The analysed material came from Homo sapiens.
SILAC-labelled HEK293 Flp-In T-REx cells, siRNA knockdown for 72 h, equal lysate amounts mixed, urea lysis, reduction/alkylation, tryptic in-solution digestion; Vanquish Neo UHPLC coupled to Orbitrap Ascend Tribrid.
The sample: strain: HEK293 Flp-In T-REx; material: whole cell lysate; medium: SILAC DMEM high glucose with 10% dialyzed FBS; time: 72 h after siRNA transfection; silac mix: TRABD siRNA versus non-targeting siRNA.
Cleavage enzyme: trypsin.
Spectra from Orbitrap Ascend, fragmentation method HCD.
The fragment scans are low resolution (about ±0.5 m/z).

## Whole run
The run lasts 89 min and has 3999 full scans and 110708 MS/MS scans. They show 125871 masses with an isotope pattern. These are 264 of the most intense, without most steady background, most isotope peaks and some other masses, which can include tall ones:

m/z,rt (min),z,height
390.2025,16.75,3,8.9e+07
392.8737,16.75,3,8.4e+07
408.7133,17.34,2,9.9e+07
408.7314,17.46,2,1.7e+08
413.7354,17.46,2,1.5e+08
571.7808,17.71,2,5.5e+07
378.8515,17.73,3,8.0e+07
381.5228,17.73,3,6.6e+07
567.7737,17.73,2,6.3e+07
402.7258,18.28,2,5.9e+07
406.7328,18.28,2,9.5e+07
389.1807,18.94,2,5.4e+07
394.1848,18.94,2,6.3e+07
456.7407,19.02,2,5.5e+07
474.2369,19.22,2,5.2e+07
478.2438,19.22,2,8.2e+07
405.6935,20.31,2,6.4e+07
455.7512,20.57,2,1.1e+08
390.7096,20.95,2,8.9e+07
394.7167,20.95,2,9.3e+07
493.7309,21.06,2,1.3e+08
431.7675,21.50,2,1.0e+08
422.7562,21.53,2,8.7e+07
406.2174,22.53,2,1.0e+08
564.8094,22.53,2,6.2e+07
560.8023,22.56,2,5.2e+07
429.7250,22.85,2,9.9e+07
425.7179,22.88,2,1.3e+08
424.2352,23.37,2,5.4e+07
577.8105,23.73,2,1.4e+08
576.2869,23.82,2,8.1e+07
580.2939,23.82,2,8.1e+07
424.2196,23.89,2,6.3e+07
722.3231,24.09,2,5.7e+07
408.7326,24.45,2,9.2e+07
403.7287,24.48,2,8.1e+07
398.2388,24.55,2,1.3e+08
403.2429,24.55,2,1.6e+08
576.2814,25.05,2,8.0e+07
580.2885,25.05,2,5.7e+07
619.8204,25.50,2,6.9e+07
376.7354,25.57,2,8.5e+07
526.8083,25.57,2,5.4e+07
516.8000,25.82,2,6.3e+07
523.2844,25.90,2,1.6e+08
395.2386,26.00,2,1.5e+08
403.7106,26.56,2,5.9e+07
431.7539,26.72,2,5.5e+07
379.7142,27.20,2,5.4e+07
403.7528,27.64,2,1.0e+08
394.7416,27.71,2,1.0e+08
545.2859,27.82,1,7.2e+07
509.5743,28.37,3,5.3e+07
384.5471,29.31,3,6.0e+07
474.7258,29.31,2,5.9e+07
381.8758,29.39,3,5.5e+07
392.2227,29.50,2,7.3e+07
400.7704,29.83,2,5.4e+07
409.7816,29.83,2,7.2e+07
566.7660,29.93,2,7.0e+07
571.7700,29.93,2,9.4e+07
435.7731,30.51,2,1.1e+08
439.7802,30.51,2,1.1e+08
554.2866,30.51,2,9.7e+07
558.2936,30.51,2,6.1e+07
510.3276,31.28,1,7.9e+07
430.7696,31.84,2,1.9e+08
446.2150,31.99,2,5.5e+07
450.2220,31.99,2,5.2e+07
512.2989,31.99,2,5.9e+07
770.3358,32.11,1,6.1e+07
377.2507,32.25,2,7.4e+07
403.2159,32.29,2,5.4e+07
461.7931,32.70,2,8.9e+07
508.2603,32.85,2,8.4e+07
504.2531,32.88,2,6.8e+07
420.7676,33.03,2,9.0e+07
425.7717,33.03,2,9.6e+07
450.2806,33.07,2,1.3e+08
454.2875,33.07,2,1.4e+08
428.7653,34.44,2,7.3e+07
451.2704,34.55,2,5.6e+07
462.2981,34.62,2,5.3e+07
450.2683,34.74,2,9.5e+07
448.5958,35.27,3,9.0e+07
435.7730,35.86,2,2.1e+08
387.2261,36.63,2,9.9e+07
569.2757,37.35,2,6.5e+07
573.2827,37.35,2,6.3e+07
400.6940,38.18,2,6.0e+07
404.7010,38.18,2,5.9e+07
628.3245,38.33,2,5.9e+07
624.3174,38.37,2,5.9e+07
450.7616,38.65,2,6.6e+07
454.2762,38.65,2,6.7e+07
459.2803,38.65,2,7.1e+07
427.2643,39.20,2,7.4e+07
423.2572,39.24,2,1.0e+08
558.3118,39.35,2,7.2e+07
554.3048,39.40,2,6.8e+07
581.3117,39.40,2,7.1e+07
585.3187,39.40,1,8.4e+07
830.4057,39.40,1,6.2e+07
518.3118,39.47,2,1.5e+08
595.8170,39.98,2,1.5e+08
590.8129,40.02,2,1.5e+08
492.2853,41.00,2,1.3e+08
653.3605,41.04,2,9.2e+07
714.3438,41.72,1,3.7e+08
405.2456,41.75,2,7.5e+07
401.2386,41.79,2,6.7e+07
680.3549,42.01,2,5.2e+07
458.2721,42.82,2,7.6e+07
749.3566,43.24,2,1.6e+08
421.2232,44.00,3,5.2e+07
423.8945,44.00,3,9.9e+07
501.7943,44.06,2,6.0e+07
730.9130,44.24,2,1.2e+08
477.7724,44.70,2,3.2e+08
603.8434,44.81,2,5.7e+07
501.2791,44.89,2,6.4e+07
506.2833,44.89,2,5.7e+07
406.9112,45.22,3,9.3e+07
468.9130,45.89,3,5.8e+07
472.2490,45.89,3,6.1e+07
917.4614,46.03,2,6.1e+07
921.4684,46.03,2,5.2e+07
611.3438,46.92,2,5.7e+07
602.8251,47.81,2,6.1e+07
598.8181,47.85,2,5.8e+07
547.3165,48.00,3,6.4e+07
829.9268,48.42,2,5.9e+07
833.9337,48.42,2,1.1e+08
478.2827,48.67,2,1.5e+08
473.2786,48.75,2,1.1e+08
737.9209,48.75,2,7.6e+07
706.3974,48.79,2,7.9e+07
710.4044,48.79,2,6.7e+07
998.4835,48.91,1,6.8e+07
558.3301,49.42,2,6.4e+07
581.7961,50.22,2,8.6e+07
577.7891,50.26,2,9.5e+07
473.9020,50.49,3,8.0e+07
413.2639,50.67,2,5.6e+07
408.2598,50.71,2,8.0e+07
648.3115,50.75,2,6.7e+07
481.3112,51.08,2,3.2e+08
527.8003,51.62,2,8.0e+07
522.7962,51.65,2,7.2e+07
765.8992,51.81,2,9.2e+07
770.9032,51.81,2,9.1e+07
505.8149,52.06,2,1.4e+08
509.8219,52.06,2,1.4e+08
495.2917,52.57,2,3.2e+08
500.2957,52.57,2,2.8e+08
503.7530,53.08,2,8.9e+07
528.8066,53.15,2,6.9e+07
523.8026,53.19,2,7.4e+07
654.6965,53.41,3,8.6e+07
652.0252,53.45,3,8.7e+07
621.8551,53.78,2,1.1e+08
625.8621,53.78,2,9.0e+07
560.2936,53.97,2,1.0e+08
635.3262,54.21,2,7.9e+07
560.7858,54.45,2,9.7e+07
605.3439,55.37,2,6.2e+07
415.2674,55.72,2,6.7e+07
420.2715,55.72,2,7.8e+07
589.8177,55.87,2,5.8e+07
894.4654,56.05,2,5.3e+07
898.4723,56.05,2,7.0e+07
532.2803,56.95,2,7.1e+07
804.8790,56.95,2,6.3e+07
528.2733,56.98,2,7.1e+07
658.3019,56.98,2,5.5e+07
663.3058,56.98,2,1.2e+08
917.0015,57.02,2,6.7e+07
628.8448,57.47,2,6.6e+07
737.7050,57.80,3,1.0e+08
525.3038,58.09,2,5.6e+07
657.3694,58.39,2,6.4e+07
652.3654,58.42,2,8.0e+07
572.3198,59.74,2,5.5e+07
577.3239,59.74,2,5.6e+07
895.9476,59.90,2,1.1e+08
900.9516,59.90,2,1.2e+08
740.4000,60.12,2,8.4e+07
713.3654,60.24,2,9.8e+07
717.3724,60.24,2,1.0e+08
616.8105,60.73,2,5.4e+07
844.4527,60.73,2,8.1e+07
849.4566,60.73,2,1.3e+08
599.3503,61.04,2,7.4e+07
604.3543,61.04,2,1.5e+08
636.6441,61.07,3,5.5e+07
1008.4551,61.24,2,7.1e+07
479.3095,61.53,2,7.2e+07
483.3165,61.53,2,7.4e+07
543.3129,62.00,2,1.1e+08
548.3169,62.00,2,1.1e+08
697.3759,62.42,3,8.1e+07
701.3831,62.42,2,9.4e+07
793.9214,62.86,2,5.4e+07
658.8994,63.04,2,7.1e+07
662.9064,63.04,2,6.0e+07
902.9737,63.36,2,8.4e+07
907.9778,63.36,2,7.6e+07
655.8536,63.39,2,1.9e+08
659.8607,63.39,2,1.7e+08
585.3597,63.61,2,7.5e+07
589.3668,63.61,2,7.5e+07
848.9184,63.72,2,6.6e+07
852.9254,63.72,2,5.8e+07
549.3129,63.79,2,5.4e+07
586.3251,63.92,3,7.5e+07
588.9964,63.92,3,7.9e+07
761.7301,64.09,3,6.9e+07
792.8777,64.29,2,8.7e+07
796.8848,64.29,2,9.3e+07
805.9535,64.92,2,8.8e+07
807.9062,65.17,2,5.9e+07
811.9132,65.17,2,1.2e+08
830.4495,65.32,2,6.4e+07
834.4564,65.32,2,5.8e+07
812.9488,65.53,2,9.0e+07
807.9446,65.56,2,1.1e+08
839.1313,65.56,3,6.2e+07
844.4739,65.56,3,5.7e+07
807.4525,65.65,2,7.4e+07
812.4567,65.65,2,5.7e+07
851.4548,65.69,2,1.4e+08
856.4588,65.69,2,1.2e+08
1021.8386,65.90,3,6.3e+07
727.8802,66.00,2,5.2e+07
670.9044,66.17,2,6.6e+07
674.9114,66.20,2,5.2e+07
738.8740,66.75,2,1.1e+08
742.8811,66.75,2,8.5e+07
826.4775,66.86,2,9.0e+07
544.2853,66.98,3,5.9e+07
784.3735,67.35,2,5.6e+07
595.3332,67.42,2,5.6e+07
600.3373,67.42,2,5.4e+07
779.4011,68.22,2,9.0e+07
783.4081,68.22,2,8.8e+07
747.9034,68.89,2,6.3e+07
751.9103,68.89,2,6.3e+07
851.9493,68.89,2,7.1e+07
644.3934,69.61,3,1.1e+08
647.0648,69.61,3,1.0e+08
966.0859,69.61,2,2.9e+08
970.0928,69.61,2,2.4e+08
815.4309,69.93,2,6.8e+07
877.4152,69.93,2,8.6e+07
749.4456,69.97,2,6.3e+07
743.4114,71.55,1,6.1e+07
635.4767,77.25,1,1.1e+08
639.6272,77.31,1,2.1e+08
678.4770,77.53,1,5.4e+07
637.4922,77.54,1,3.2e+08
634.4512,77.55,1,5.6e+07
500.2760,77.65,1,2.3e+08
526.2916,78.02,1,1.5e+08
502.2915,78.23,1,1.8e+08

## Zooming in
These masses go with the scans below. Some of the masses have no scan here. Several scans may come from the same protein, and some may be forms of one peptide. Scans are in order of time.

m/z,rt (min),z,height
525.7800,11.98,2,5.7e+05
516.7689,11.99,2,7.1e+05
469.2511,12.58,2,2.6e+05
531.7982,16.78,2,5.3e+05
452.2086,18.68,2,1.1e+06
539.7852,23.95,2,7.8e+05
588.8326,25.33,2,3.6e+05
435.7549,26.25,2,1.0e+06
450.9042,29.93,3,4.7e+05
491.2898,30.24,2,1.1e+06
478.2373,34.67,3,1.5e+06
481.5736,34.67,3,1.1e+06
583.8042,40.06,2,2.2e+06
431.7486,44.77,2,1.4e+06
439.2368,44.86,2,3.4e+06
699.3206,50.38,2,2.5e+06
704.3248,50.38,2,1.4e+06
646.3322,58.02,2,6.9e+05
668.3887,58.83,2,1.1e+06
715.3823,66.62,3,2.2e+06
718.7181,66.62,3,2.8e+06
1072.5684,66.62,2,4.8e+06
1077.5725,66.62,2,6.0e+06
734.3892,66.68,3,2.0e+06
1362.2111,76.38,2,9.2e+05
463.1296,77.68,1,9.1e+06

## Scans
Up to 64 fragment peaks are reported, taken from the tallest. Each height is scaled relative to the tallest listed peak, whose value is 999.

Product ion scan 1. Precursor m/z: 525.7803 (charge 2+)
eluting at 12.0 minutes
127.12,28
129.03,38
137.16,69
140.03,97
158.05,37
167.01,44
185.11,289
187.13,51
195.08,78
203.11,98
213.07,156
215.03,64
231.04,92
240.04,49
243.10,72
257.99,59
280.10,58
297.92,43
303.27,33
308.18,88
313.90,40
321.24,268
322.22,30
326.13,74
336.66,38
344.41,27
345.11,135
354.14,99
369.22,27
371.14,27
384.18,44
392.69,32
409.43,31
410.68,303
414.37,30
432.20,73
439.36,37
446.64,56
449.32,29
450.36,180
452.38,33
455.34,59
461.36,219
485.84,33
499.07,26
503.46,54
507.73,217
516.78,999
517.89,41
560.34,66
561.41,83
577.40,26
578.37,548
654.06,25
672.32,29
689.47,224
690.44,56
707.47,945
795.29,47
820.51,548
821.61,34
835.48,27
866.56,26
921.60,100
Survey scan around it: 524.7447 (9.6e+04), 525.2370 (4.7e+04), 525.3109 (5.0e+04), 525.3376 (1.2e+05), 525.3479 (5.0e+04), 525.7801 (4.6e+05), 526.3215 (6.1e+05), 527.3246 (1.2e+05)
Identified fragments:
y1 +R(+10.01)	185.11
y2 +K(+8.01)	321.24
y3 +E	450.36
y4 +Q	578.37
y5 +E	707.47
y5^2	354.14
y6 +I	820.51
y6^2	410.68
y7 +T	921.60
y7^2	461.36
b2 +ET	231.04
b3 +I	344.41
b7	866.56
y2-H2O	303.27
y4-H2O	560.34
y4-NH3	561.41
y5-H2O	689.47
b2-H2O	213.07
b3-H2O	326.13
b4-H2O	455.34
a2	203.11
p-H2O^2	516.78
y6 isotope	821.61
Interpretation: ETIEQEK(+8.01)R(+10.01) (0.99)

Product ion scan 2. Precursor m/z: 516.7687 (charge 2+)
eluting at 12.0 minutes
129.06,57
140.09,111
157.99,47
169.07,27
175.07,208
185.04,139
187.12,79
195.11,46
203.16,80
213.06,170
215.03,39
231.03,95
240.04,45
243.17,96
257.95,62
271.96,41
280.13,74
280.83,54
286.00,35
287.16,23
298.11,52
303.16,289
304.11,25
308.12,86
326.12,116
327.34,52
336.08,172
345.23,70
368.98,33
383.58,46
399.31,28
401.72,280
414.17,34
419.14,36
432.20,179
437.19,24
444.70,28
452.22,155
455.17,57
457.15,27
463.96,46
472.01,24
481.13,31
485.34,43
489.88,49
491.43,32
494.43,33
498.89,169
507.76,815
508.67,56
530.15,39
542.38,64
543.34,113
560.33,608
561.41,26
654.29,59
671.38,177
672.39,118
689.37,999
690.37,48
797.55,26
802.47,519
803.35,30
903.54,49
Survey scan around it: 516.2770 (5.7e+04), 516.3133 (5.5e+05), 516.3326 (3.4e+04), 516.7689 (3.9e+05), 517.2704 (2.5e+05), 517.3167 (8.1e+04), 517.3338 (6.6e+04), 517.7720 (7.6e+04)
Against scan 1, the neutral mass is about 18.02 Da lighter. The peaks in common include that scan's b2. Moved by the same mass: scan 1's y2 to 303.16, y3 to 432.20, y4 to 560.33, y5 to 689.37, y6 to 802.47.
Identified fragments:
y1 +R	175.07
y2 +K	303.16
y3 +E	432.20
y4 +Q	560.33
y5 +E	689.37
y6 +I	802.47
y6^2	401.72
y7 +T	903.54
y7^2	452.22
b2 +ET	231.03
y3-H2O	414.17
y4-NH3	543.34
y5-H2O	671.38
b2-H2O	213.06
b3-H2O	326.12
b4-H2O	455.17
p-H2O^2	507.76
y4 isotope	561.41
y5 isotope	690.37
y6 isotope	803.35
Interpretation: ETIEQEKR (0.99)

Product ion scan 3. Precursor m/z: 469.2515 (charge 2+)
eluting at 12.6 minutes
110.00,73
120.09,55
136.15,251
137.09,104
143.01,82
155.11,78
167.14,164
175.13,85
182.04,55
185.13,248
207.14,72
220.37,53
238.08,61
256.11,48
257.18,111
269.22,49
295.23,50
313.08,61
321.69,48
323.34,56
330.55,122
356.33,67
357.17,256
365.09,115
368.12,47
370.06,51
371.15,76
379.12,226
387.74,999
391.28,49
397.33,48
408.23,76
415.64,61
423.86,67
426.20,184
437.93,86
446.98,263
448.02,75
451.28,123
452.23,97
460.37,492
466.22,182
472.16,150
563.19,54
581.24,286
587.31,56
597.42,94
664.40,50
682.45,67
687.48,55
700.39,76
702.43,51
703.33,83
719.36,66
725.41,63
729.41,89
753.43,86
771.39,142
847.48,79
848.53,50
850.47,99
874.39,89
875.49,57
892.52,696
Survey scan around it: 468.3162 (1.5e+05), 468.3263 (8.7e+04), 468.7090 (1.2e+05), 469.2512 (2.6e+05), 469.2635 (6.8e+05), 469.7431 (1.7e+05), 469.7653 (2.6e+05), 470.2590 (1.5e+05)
Identified fragments:
y1 +R(+10.01)	185.13
y2 +A	256.11
y3 +T	357.17
y4 +D	472.16
y5 +D	587.31
y6 +L	700.39
y7 +A	771.39
b4	466.22
b5 +D	581.24
b7 +TA	753.43
y1-H2O	167.14
b5-H2O	563.19
b6-H2O	664.40
a3	323.34
p-H2O^2	460.37
Interpretation: R(+10.01)ALDDTAR(+10.01) (0.99)

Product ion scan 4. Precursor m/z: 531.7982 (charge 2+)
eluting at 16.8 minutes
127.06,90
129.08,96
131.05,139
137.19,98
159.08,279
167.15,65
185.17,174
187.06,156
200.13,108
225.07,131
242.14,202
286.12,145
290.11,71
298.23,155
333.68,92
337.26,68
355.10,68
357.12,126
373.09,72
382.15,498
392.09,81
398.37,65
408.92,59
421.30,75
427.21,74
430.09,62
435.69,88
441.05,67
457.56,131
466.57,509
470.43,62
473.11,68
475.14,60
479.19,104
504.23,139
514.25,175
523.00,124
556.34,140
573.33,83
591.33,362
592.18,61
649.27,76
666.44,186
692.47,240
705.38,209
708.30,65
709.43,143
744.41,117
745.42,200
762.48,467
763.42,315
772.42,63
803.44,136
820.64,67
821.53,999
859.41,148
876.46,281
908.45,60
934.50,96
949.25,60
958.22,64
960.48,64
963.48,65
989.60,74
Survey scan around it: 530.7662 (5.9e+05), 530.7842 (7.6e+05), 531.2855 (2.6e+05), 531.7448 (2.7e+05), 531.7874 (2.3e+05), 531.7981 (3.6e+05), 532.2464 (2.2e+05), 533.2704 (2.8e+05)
Identified fragments:
y1 +R(+10.01)	185.17
y2 +L	298.23
y3 +E	427.21
y4 +E	556.34
y5 +K(+8.01)	692.47
y6 +E	821.53
b2 +LQ	242.14
y1-H2O	167.15
y6-H2O	803.44
b2-NH3	225.07
p-H2O^2	523.00
Interpretation: LQEK(+8.01)EELR(+10.01) (0.99)

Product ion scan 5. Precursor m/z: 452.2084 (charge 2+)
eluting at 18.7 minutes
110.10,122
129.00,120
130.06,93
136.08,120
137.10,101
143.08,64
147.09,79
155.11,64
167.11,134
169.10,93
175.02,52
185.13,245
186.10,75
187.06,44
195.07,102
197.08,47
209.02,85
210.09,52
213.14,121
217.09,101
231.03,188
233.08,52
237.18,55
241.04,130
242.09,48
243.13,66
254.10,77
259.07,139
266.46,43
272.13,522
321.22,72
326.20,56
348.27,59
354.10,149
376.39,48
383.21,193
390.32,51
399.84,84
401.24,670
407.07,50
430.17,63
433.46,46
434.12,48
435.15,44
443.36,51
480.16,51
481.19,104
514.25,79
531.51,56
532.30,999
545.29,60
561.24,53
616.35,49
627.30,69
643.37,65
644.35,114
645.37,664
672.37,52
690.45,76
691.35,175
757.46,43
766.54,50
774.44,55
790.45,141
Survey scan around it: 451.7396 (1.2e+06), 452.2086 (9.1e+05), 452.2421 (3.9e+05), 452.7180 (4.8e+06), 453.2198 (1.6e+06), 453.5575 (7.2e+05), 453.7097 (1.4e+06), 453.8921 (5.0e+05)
Identified fragments:
y1 +R(+10.01)	185.13
y2 +S	272.13
y3 +E	401.24
y4 +M	532.30
y5 +L	645.37
y6 +E	774.44
b2 +EE	259.07
y1-H2O	167.11
y2-H2O	254.10
y3-H2O	383.21
y4-H2O	514.25
y5-H2O	627.30
y6-NH3	757.46
b2-H2O	241.04
b3-H2O	354.10
a2	231.03
a6	691.35
Interpretation: EELMESR(+10.01) (0.99)

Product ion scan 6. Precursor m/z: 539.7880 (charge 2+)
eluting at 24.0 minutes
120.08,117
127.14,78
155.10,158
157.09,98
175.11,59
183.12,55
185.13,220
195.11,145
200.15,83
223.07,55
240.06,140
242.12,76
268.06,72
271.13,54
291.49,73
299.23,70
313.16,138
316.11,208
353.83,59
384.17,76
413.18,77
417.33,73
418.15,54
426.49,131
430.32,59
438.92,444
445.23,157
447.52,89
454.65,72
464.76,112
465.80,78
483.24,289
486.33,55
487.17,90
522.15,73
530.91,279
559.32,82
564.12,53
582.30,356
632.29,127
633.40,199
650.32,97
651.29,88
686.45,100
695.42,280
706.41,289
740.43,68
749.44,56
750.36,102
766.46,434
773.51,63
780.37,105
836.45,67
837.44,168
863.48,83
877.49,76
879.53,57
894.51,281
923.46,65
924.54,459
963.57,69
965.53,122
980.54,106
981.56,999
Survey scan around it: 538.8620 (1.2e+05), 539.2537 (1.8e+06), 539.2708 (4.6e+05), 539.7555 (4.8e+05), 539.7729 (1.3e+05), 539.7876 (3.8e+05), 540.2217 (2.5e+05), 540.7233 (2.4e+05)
Identified fragments:
y2 +MR(+10.01)	316.11
y3 +E	445.23
y4 +H	582.30
y5 +L	695.42
y6 +A	766.46
y8 +AQ	965.53
y8^2	483.24
b3 +LAQ	313.16
b4 +A	384.17
y2-NH3	299.23
y6-NH3	749.44
a2	157.09
y1 or b2	185.13
y7-H2O^2 or b8-H2O^2	438.92
y7 or b8	894.51
p-H2O^2	530.91
Interpretation: LAQALHEMR(+10.01) (0.99)

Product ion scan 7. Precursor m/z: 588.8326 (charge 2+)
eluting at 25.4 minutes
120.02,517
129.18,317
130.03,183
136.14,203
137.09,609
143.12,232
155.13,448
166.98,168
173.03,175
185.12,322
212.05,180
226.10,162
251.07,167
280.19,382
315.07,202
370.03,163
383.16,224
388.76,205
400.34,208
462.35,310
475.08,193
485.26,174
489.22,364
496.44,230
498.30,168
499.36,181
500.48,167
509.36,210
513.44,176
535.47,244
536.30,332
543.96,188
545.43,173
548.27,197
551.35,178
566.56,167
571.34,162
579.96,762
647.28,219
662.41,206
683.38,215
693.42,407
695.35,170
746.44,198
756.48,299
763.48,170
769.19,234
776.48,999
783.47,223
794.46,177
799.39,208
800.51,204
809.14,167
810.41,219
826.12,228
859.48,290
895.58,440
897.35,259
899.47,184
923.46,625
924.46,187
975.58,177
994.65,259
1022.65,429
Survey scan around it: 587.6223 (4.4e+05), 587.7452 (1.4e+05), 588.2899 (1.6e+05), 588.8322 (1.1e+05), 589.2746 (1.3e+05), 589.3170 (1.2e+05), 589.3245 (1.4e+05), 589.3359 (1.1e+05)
Identified fragments:
y1 +K(+8.01)	155.13
y8	897.35
b2 +R(+10.01)I	280.19
b5 +PGN	548.27
b6 +N	662.41
b7 +N	776.48
b8 +F	923.46
b8^2	462.35
b9 +V	1022.65
y1-H2O	137.09
y3-H2O	383.16
y4-NH3	498.30
p-H2O^2	579.96
immonium F	120.02
b8 isotope	924.46
Interpretation: R(+10.01)IPGNNNFVK(+8.01) (0.99)

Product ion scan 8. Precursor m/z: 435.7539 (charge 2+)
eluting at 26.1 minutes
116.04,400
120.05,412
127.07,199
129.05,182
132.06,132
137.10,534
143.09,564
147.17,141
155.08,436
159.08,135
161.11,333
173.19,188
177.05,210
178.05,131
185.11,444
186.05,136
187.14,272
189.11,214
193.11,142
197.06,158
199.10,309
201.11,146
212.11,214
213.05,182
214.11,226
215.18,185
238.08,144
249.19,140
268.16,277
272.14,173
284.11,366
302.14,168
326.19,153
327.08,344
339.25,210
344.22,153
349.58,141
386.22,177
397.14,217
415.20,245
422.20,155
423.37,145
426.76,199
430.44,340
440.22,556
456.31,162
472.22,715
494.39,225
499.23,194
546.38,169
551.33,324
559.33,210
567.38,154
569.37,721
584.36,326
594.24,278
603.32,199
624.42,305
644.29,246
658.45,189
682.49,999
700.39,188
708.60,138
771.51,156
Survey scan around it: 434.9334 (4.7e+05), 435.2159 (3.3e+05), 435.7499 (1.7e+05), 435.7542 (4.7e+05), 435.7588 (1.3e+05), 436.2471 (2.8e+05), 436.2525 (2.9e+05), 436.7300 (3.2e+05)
Identified fragments:
y1 +K(+8.01)	155.08
y2 +L	268.16
y3 +A	339.25
y4 +T	440.22
y5 +E	569.37
y6 +I	682.49
b2 +ST	189.11
b3 +I	302.14
b6 +ETA	603.32
y1-H2O	137.10
y4-H2O	422.20
b3-H2O	284.11
a2	161.11
p-H2O^2	426.76
Interpretation: STIETALK(+8.01) (0.99)

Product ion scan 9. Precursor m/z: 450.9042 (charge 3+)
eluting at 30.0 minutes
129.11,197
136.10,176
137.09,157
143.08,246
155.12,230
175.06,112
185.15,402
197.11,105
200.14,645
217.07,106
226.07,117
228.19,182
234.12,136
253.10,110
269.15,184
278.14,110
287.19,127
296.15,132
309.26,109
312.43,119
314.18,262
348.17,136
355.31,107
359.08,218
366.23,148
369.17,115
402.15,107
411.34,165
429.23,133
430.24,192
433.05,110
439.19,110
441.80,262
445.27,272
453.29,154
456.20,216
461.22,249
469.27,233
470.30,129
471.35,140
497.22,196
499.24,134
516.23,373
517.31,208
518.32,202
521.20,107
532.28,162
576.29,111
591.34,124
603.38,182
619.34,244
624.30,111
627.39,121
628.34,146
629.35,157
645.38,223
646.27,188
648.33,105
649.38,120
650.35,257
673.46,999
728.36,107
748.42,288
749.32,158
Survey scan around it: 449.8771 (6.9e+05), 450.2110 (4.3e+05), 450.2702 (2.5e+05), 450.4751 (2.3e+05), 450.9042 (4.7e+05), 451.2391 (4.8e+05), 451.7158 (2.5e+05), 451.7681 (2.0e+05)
Identified fragments:
y2 +SK	234.12
y3 +N	348.17
y4 +L	461.22
y5 +A	532.28
y6 +A	603.38
b3 +(+57.02)-LRE	456.20
b4 +Y	619.34
b5 +E	748.42
y1-H2O	129.11
b2-H2O	309.26
immonium Y	136.10
b5 isotope	749.32
Interpretation: (+57.02)-LREYEAALNSK (0.65) or LRE(+57.02)YEAALNSK (0.10)
The fragments leave the site open.

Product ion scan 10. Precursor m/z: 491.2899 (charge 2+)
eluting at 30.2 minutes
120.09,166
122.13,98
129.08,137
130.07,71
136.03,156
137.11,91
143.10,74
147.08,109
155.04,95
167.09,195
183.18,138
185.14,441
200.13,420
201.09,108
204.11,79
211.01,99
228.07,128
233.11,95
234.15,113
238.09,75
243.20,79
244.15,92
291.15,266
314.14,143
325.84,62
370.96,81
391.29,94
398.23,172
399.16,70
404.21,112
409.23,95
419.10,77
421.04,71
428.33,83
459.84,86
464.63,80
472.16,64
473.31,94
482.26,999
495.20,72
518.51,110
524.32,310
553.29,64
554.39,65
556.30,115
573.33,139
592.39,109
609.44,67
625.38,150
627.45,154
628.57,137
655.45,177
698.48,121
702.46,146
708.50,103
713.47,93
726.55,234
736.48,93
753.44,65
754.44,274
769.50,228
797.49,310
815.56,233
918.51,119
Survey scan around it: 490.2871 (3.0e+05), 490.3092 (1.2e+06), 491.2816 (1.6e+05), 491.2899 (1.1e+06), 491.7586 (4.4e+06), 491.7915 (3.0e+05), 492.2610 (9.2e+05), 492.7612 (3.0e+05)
Identified fragments:
y1 +R(+10.01)	185.14
y5	573.33
y6 +E	702.46
y7 +L	815.56
b3 +R(+10.01)LE	409.23
b4 +F	556.30
b5 +V	655.45
b6 +A	726.55
b7 +A	797.49
y1-H2O	167.09
b3-H2O	391.29
b6-H2O	708.50
a5	627.45
a6	698.48
a7	769.50
p-H2O^2	482.26
immonium F	120.09
Interpretation: R(+10.01)LEFVAAR(+10.01) (0.99)

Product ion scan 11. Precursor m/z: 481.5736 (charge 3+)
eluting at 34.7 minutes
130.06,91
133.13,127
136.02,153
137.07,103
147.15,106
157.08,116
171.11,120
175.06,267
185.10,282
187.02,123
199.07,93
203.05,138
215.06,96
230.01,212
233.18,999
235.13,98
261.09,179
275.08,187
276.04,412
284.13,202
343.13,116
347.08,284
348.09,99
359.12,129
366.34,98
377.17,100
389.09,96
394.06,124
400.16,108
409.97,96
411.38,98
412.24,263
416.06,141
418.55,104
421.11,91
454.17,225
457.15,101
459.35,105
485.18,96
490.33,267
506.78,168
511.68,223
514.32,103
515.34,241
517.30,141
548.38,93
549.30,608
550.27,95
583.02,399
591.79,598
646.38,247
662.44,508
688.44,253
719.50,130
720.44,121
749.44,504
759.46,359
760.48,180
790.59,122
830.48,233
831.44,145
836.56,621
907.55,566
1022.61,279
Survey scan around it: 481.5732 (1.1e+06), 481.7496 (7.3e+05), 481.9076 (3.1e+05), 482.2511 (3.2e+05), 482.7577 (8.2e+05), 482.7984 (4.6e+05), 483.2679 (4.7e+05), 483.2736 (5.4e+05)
Identified fragments:
y1 +R(+10.01)	185.10
y2 +V	284.13
y3 +Q	412.24
y4 +H	549.30
y5 +L	662.44
y6 +S	749.44
y7 +S	836.56
y8 +A	907.55
y8^2	454.17
y9 +D	1022.61
y9^2	511.68
y10^2 +C(+57.02)	591.79
b2 +FI	261.09
b3 +C(+57.02)	421.11
y10-H2O^2	583.02
a2	233.18
y4 isotope	550.27
Interpretation: FIC(+57.02)DASSLHQVR(+10.01) (0.99)

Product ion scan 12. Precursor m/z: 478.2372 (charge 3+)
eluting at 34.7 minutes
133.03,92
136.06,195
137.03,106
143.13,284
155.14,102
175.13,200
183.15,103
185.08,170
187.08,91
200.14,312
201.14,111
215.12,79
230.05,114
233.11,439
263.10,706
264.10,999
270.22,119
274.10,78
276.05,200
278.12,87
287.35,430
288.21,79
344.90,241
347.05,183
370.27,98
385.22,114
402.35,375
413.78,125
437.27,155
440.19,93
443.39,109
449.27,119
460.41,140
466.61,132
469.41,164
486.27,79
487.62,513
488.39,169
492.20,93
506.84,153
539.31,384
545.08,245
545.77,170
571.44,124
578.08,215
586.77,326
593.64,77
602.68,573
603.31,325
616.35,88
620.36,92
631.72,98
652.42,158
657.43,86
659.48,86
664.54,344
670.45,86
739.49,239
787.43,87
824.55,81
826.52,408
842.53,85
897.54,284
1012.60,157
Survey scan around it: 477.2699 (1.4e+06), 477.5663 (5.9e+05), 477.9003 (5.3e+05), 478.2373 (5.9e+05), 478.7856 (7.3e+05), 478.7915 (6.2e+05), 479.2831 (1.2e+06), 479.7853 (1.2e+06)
Relative to scan 11, the neutral mass is about 10.01 Da lighter. Shifted by that mass: that scan's y1 to 175.13, y2 to 274.10, y3 to 402.35, y4 to 539.31, y5 to 652.42.
Identified fragments:
y1 +R	175.13
y2 +V	274.10
y3 +Q	402.35
y4 +H	539.31
y5 +L	652.42
y6 +S	739.49
y6^2	370.27
y7 +S	826.52
y7^2	413.78
y8 +A	897.54
y8^2	449.27
y9 +D	1012.60
y9^2	506.84
y10^2 +C(+57.02)	586.77
y3-NH3	385.22
b10-H2O^2	571.44
a2	233.11
y4^2 or y7-H2O^3	270.22
Interpretation: FIC(+57.02)DASSLHQVR (0.99)

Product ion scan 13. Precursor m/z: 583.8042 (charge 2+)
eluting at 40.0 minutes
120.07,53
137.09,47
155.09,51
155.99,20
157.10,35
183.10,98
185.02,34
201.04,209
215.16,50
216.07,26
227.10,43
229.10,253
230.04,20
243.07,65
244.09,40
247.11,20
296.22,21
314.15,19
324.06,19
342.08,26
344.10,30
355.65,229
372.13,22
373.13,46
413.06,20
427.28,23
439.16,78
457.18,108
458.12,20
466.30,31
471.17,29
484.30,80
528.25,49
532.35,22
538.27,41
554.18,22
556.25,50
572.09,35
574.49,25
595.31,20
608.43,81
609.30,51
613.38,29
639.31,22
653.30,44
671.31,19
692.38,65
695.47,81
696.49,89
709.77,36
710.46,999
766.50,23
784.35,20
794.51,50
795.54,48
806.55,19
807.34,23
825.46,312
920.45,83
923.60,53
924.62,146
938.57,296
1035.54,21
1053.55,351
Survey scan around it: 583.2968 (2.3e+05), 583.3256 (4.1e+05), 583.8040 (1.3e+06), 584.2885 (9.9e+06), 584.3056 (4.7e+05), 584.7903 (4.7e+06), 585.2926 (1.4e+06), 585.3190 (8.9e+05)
Identified fragments:
y1 +K(+8.01)	155.09
y4 +ETV	484.30
y5 +E	613.38
y6 +P	710.46
y6^2	355.65
y7 +D	825.46
y8 +I	938.57
y9 +D	1053.55
b2 +ID	229.10
b3 +I	342.08
b4 +D	457.18
b5 +P	554.18
y1-H2O	137.09
y4-H2O	466.30
y5-H2O	595.31
y6-H2O	692.38
y7-H2O	807.34
y8-H2O	920.45
y9-H2O	1035.54
b4-H2O	439.16
b7-H2O	794.51
a2	201.04
a3	314.15
b4 isotope	458.12
Interpretation: IDIDPEETVK(+8.01) (0.99)

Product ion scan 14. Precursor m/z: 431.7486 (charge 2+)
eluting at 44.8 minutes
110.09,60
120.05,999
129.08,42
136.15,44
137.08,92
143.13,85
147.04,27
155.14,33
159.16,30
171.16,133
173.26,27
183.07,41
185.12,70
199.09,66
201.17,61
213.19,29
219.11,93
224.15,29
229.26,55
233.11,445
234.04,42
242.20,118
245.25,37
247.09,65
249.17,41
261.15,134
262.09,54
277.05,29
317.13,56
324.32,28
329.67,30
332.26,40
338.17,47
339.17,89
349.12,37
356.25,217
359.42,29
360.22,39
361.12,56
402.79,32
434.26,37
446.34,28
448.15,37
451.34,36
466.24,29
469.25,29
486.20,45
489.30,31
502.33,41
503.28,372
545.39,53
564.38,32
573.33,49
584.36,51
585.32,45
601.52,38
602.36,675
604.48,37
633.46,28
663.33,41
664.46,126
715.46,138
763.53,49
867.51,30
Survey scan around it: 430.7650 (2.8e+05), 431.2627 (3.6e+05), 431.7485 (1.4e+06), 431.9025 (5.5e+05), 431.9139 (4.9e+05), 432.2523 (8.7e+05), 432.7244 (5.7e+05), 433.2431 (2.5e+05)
Identified fragments:
y1 +K(+8.01)	155.14
y2 +S	242.20
y3 +N	356.25
y4 +F	503.28
y5 +V	602.36
y6 +L	715.46
b2 +FL	261.15
b3 +V	360.22
y1-H2O	137.08
y2-H2O	224.15
y3-H2O	338.17
y3-NH3	339.17
y5-H2O	584.36
b4-H2O	489.30
a2	233.11
a3	332.26
Interpretation: FLVFNSK(+8.01) (0.99)

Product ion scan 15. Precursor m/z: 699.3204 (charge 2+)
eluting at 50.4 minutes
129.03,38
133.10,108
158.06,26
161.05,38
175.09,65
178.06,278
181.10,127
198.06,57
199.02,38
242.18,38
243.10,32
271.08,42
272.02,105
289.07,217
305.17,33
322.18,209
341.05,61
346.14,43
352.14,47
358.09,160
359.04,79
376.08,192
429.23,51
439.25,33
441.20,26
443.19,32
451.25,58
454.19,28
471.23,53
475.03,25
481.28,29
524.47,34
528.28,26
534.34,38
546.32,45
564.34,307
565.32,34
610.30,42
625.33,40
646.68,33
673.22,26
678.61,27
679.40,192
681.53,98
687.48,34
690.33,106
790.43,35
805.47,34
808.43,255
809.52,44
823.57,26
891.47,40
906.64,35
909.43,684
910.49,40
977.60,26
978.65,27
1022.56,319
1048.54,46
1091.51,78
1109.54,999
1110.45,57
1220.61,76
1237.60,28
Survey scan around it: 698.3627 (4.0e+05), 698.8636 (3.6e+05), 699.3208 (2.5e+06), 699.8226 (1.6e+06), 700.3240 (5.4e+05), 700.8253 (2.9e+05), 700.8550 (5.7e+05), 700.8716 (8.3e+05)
Identified fragments:
y1 +R	175.09
y2 +F	322.18
y3 +E	451.25
y4 +L	564.34
y5 +D	679.40
y6 +E	808.43
y7 +T	909.43
y8 +L	1022.56
y9 +S	1109.54
y10 +Q	1237.60
b2 +C(+57.02)Q	289.07
b3 +S	376.08
y1-NH3	158.06
y2-NH3	305.17
y6-H2O	790.43
y7-H2O	891.47
y9-H2O	1091.51
y10-NH3	1220.61
b2-H2O	271.08
b2-NH3	272.02
b3-H2O	358.09
b4-H2O	471.23
a1	133.10
p-H2O^2	690.33
y4 isotope	565.32
y6 isotope	809.52
y7 isotope	910.49
y9 isotope	1110.45
Interpretation: C(+57.02)QSLTEDLEFR (0.99)

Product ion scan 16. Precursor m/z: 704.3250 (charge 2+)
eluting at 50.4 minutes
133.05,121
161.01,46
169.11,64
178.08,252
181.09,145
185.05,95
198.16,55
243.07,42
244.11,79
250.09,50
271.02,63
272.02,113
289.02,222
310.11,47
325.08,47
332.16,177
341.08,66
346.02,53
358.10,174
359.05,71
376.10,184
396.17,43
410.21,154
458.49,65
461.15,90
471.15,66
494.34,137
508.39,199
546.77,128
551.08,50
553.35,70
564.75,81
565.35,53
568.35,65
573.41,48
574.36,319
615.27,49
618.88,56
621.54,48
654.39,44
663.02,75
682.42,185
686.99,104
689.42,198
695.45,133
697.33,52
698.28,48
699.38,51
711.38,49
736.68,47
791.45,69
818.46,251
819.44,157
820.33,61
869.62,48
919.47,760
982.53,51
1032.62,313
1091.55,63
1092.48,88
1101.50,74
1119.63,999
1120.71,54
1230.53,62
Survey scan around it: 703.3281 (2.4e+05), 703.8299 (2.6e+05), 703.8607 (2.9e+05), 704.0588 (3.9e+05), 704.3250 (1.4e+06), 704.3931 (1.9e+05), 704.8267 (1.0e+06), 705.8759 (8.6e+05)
Against scan 15, this peptide measures about 10.01 Da heavier. Recurring here: scan 15's b2 and b3. Shifted by that mass: that scan's y1 to 185.05, y2 to 332.16, y4 to 574.36, y5 to 689.42, y6 to 818.46.
Identified fragments:
y1 +R(+10.01)	185.05
y2 +F	332.16
y4 +LE	574.36
y5 +D	689.42
y6 +E	818.46
y7 +T	919.47
y8 +L	1032.62
y9 +S	1119.63
b2 +C(+57.02)Q	289.02
b3 +S	376.10
y9-H2O	1101.50
y10-NH3	1230.53
b2-H2O	271.02
b2-NH3	272.02
b3-H2O	358.10
b4-H2O	471.15
b5-NH3	573.41
a1	133.05
y3 or a4	461.15
p-H2O^2	695.45
y6 isotope	819.44
y9 isotope	1120.71
Interpretation: C(+57.02)QSLTEDLEFR(+10.01) (0.99)

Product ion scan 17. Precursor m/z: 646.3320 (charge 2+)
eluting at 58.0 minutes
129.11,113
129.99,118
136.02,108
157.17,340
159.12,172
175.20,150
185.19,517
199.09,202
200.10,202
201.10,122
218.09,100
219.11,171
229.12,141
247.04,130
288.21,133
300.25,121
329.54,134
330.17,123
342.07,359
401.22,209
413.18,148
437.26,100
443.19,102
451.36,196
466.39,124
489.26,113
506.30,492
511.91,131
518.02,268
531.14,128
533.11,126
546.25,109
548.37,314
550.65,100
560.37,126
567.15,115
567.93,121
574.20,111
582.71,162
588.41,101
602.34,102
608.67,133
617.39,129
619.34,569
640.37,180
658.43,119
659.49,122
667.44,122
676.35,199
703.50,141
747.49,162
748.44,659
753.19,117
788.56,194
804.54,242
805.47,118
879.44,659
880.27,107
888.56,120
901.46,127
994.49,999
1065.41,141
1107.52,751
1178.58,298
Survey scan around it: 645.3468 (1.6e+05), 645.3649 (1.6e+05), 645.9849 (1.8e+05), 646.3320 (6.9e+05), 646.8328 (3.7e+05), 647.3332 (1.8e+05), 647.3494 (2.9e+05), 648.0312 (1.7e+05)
Identified fragments:
y4	506.30
y5 +I	619.34
y6 +E	748.44
y7 +M	879.44
y8 +D	994.49
y9 +L	1107.52
y10 +A	1178.58
b4	413.18
y2-H2O	330.17
y3-H2O	401.22
y4-NH3	489.26
y5-NH3	602.34
a2	157.17
y1 or b2	185.19
immonium Y	136.02
y7 isotope	880.27
Interpretation: LALDMEISAYR(+10.01) (0.99)

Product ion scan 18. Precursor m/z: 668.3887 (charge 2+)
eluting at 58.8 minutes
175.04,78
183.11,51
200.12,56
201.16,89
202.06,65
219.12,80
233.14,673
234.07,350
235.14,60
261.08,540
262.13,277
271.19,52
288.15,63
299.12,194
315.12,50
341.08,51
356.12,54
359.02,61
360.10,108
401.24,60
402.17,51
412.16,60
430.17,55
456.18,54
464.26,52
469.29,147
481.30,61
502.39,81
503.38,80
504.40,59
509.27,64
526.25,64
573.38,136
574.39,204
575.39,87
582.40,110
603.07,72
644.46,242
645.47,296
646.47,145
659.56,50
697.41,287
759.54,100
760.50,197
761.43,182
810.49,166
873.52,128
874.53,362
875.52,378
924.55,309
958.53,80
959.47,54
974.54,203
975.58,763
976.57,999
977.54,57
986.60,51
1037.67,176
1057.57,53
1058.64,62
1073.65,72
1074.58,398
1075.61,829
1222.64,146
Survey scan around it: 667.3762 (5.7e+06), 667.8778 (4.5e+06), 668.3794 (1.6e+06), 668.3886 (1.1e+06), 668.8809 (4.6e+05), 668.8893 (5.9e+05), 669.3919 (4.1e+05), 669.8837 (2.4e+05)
Identified fragments:
y4	469.29
y5 +I	582.40
y6 +D	697.41
y7 +I	810.49
y8 +N	924.55
y9 +L	1037.67
y11 +GQ	1222.64
b3 +LGQ	299.12
b4 +L	412.16
b5 +N	526.25
y10-H2O^2	574.39
b5-NH3	509.27
a3	271.19
p-H2O^2	659.56
Interpretation: LGQLNIDISNIK(+8.01) (0.90)

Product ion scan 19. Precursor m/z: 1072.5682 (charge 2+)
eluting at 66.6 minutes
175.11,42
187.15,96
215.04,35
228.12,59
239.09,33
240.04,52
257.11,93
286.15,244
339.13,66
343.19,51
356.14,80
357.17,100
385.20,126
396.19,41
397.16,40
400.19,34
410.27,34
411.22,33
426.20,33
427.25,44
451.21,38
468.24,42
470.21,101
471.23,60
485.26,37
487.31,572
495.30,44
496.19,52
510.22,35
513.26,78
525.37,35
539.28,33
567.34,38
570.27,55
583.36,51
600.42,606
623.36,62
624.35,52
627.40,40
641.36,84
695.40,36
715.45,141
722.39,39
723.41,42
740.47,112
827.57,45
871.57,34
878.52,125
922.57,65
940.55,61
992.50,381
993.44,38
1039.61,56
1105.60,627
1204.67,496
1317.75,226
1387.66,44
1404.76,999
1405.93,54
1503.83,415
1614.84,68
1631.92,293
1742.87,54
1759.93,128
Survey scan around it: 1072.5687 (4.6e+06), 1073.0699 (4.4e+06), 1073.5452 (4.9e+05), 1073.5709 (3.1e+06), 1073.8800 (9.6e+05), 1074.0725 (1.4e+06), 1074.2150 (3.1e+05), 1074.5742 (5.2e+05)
Identified fragments:
y1 +R	175.11
y4 +PTN	487.31
y5 +L	600.42
y6 +D	715.45
y7 +Y	878.52
y8 +N	992.50
y9 +I	1105.60
y10 +V	1204.67
y11 +L	1317.75
y12 +S	1404.76
y13 +V	1503.83
y14 +Q	1631.92
y15 +Q	1759.93
b3 +GID	286.15
b4 +V	385.20
b5 +Q	513.26
b6 +Q	641.36
b7 +V	740.47
b8 +S	827.57
b9 +L	940.55
b10 +V	1039.61
y4-NH3	470.21
y5-NH3	583.36
y12-NH3	1387.66
y14-NH3	1614.84
y15-NH3	1742.87
y15-H2O^2	871.57
b5-H2O	495.30
b5-NH3	496.19
b6-H2O	623.36
b7-H2O	722.39
b7-NH3	723.41
b9-H2O	922.57
a4	357.17
a5	485.26
y8 isotope	993.44
y12 isotope	1405.93
Interpretation: GIDVQQVSLVINYDLPTNR (0.99)

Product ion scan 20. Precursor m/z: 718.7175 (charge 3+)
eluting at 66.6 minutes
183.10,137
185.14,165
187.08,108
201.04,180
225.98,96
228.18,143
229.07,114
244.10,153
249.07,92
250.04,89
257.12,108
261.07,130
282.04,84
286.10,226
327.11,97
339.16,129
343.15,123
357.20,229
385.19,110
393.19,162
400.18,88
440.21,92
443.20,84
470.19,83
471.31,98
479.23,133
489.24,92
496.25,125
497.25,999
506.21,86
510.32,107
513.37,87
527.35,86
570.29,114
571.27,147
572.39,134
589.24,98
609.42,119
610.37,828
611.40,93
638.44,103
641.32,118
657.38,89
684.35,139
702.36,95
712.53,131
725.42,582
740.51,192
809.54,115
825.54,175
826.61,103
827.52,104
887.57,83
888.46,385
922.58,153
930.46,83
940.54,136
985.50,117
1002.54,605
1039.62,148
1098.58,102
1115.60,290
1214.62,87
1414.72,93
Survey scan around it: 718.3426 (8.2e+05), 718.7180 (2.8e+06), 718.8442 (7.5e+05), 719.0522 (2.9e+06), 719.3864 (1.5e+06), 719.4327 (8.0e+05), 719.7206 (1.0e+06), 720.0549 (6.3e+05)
Relative to scan 19, this peptide measures about 10.01 Da heavier. The peaks in common include that scan's b3, b4, b5, b6, b7, b8, b9 and b10. Shifted by that mass: that scan's y1 to 185.14, y4 to 497.25, y5 to 610.37, y6 to 725.42, y7 to 888.46.
Identified fragments:
y1 +R(+10.01)	185.14
y3 +TN	400.18
y4 +P	497.25
y5 +L	610.37
y6 +D	725.42
y7 +Y	888.46
y8 +N	1002.54
y9 +I	1115.60
y10 +V	1214.62
y12 +SL	1414.72
b3 +GID	286.10
b4 +V	385.19
b5 +Q	513.37
b6 +Q	641.32
b7 +V	740.51
b8 +S	827.52
b9 +L	940.54
b10 +V	1039.62
y9-NH3	1098.58
b5-NH3	496.25
a4	357.20
b18^2 or y8-NH3	985.50
y5 isotope	611.40
Interpretation: GIDVQQVSLVINYDLPTNR(+10.01) (0.99)

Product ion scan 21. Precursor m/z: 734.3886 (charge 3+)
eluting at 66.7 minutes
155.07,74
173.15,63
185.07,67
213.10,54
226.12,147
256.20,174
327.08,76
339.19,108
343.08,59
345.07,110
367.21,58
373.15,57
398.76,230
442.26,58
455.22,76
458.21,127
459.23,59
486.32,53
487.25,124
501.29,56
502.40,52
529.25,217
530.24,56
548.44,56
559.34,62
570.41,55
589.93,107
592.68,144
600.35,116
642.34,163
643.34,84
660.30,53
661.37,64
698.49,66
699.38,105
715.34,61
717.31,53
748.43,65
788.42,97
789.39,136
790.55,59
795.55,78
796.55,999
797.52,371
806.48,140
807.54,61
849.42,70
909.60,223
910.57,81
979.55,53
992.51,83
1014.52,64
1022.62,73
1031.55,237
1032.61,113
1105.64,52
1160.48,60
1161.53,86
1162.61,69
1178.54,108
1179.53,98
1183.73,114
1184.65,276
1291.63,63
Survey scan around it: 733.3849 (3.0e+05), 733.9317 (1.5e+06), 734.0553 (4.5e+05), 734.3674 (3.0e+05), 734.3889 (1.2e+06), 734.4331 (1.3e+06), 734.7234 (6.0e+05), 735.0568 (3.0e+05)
Identified fragments:
y4	487.25
y5 +L	600.35
y6 +D	715.34
y8 +NY	992.51
y9 +I	1105.64
b3 +(+57.02)-GID	343.08
b4 +V	442.26
b5 +Q	570.41
y3-NH3	373.15
Interpretation: (+57.02)-GIDVQQVSLVINYDLPTNR (0.40)

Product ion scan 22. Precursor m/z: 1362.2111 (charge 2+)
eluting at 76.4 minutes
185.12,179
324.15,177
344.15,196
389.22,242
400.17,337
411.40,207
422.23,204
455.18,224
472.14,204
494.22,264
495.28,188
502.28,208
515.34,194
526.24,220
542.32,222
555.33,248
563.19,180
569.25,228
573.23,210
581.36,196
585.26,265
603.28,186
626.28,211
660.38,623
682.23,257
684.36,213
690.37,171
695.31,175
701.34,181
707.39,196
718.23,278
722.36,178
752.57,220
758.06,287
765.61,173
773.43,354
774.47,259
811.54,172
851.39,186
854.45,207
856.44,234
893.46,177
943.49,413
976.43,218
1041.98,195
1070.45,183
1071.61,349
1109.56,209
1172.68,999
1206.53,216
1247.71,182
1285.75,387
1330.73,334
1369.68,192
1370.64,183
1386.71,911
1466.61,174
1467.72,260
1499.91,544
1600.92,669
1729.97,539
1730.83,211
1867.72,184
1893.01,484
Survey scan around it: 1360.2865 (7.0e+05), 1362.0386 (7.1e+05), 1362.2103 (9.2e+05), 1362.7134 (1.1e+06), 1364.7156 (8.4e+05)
Identified fragments:
y1 +R(+10.01)	185.12
y3 +NT	400.17
y5 +FI	660.38
y6 +I	773.43
y8 +AV	943.49
y9 +Q	1071.61
y10 +T	1172.68
y11 +I	1285.75
y12 +T	1386.71
y13 +L	1499.91
y14 +T	1600.92
y15 +E	1729.97
y16 +Y	1893.01
b5	603.28
b6 +D	718.23
y7-H2O	854.45
y12-NH3	1369.68
y15-H2O^2	856.44
b5-H2O	585.26
b8-H2O	976.43
b10-H2O	1206.53
a6	690.37
y12-NH3 isotope	1370.64
y15 isotope	1730.83
Interpretation: LDTLC(+57.02)DLYETLTITQAVIFINTR(+10.01) (0.50) or LDTLC(+57.02)DLYETLTITQAVIFLNTR(+10.01) (0.50)
Leucine and isoleucine cannot be told apart here.

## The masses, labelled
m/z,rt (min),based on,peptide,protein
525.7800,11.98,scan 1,ETIEQEK(+8.01)R(+10.01),TMSB10
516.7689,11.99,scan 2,ETIEQEKR,TMSB10
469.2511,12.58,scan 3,R(+10.01)ALDDTAR(+10.01),LMNB1
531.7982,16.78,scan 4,LQEK(+8.01)EELR(+10.01),LMNB1 (or a close relative)
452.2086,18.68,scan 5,EELMESR(+10.01),LMNB1
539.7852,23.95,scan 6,LAQALHEMR(+10.01),LMNB1
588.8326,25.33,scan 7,R(+10.01)IPGNNNFVK(+8.01),GK (or a close relative)
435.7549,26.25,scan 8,STIETALK(+8.01),TACO1
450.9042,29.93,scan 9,(+57.02)-LREYEAALNSK (uncertain),"LMNB1, if the peptide is right"
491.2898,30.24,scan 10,R(+10.01)LEFVAAR(+10.01),PVR
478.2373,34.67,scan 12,FIC(+57.02)DASSLHQVR,TACO1
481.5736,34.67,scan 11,FIC(+57.02)DASSLHQVR(+10.01),TACO1
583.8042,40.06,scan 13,IDIDPEETVK(+8.01),RAD23B
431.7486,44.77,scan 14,FLVFNSK(+8.01),GK (or a close relative)
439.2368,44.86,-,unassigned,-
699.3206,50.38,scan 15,C(+57.02)QSLTEDLEFR,LMNB1
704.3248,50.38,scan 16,C(+57.02)QSLTEDLEFR(+10.01),LMNB1
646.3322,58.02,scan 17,LALDMEISAYR(+10.01),LMNB1
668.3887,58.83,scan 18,LGQLNIDISNIK(+8.01),GK
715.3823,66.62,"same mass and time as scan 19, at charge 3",GIDVQQVSLVINYDLPTNR,EIF4A1 (or a close relative)
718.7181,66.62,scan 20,GIDVQQVSLVINYDLPTNR(+10.01),EIF4A1 (or a close relative)
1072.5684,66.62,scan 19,GIDVQQVSLVINYDLPTNR,EIF4A1 (or a close relative)
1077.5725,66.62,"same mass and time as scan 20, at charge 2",GIDVQQVSLVINYDLPTNR(+10.01),EIF4A1 (or a close relative)
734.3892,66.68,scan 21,(+57.02)-GIDVQQVSLVINYDLPTNR (only a guess),"EIF4A1 (or a close relative), if the peptide is right"
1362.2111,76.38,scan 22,LDTLC(+57.02)DLYETLTITQAVIFINTR(+10.01) (I or L uncertain),EIF4A1 (or a close relative)
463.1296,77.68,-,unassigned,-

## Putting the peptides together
- Scans 3, 4, 5, 6, 15, 16 and 17: 6 peptides of Lamin-B1 (LMNB1, P20700). These scans cover residues 30-37, 91-98, 198-208, 242-250, 291-297 and 368-378 of its 586 residues. 1 of the peptides could also come from a close relative. Scan 9 may belong here too.
- Scans 7, 14 and 18: 3 peptides of Glycerol kinase (GK, P32189). These scans cover residues 25-31, 75-86 and 129-138 of its 559 residues. 2 of the peptides could also come from a close relative.
- Scans 8, 11 and 12: 2 peptides of Translational activator of cytochrome c oxidase 1 (TACO1, Q9BSH4). These scans cover residues 120-127 and 232-243 of its 297 residues.
- Scans 19, 20 and 22: 2 peptides of Eukaryotic initiation factor 4A-I (EIF4A1, P60842). These scans cover residues 260-282 and 335-353 of its 406 residues. Each could also come from a close relative. Scan 21 may belong here too.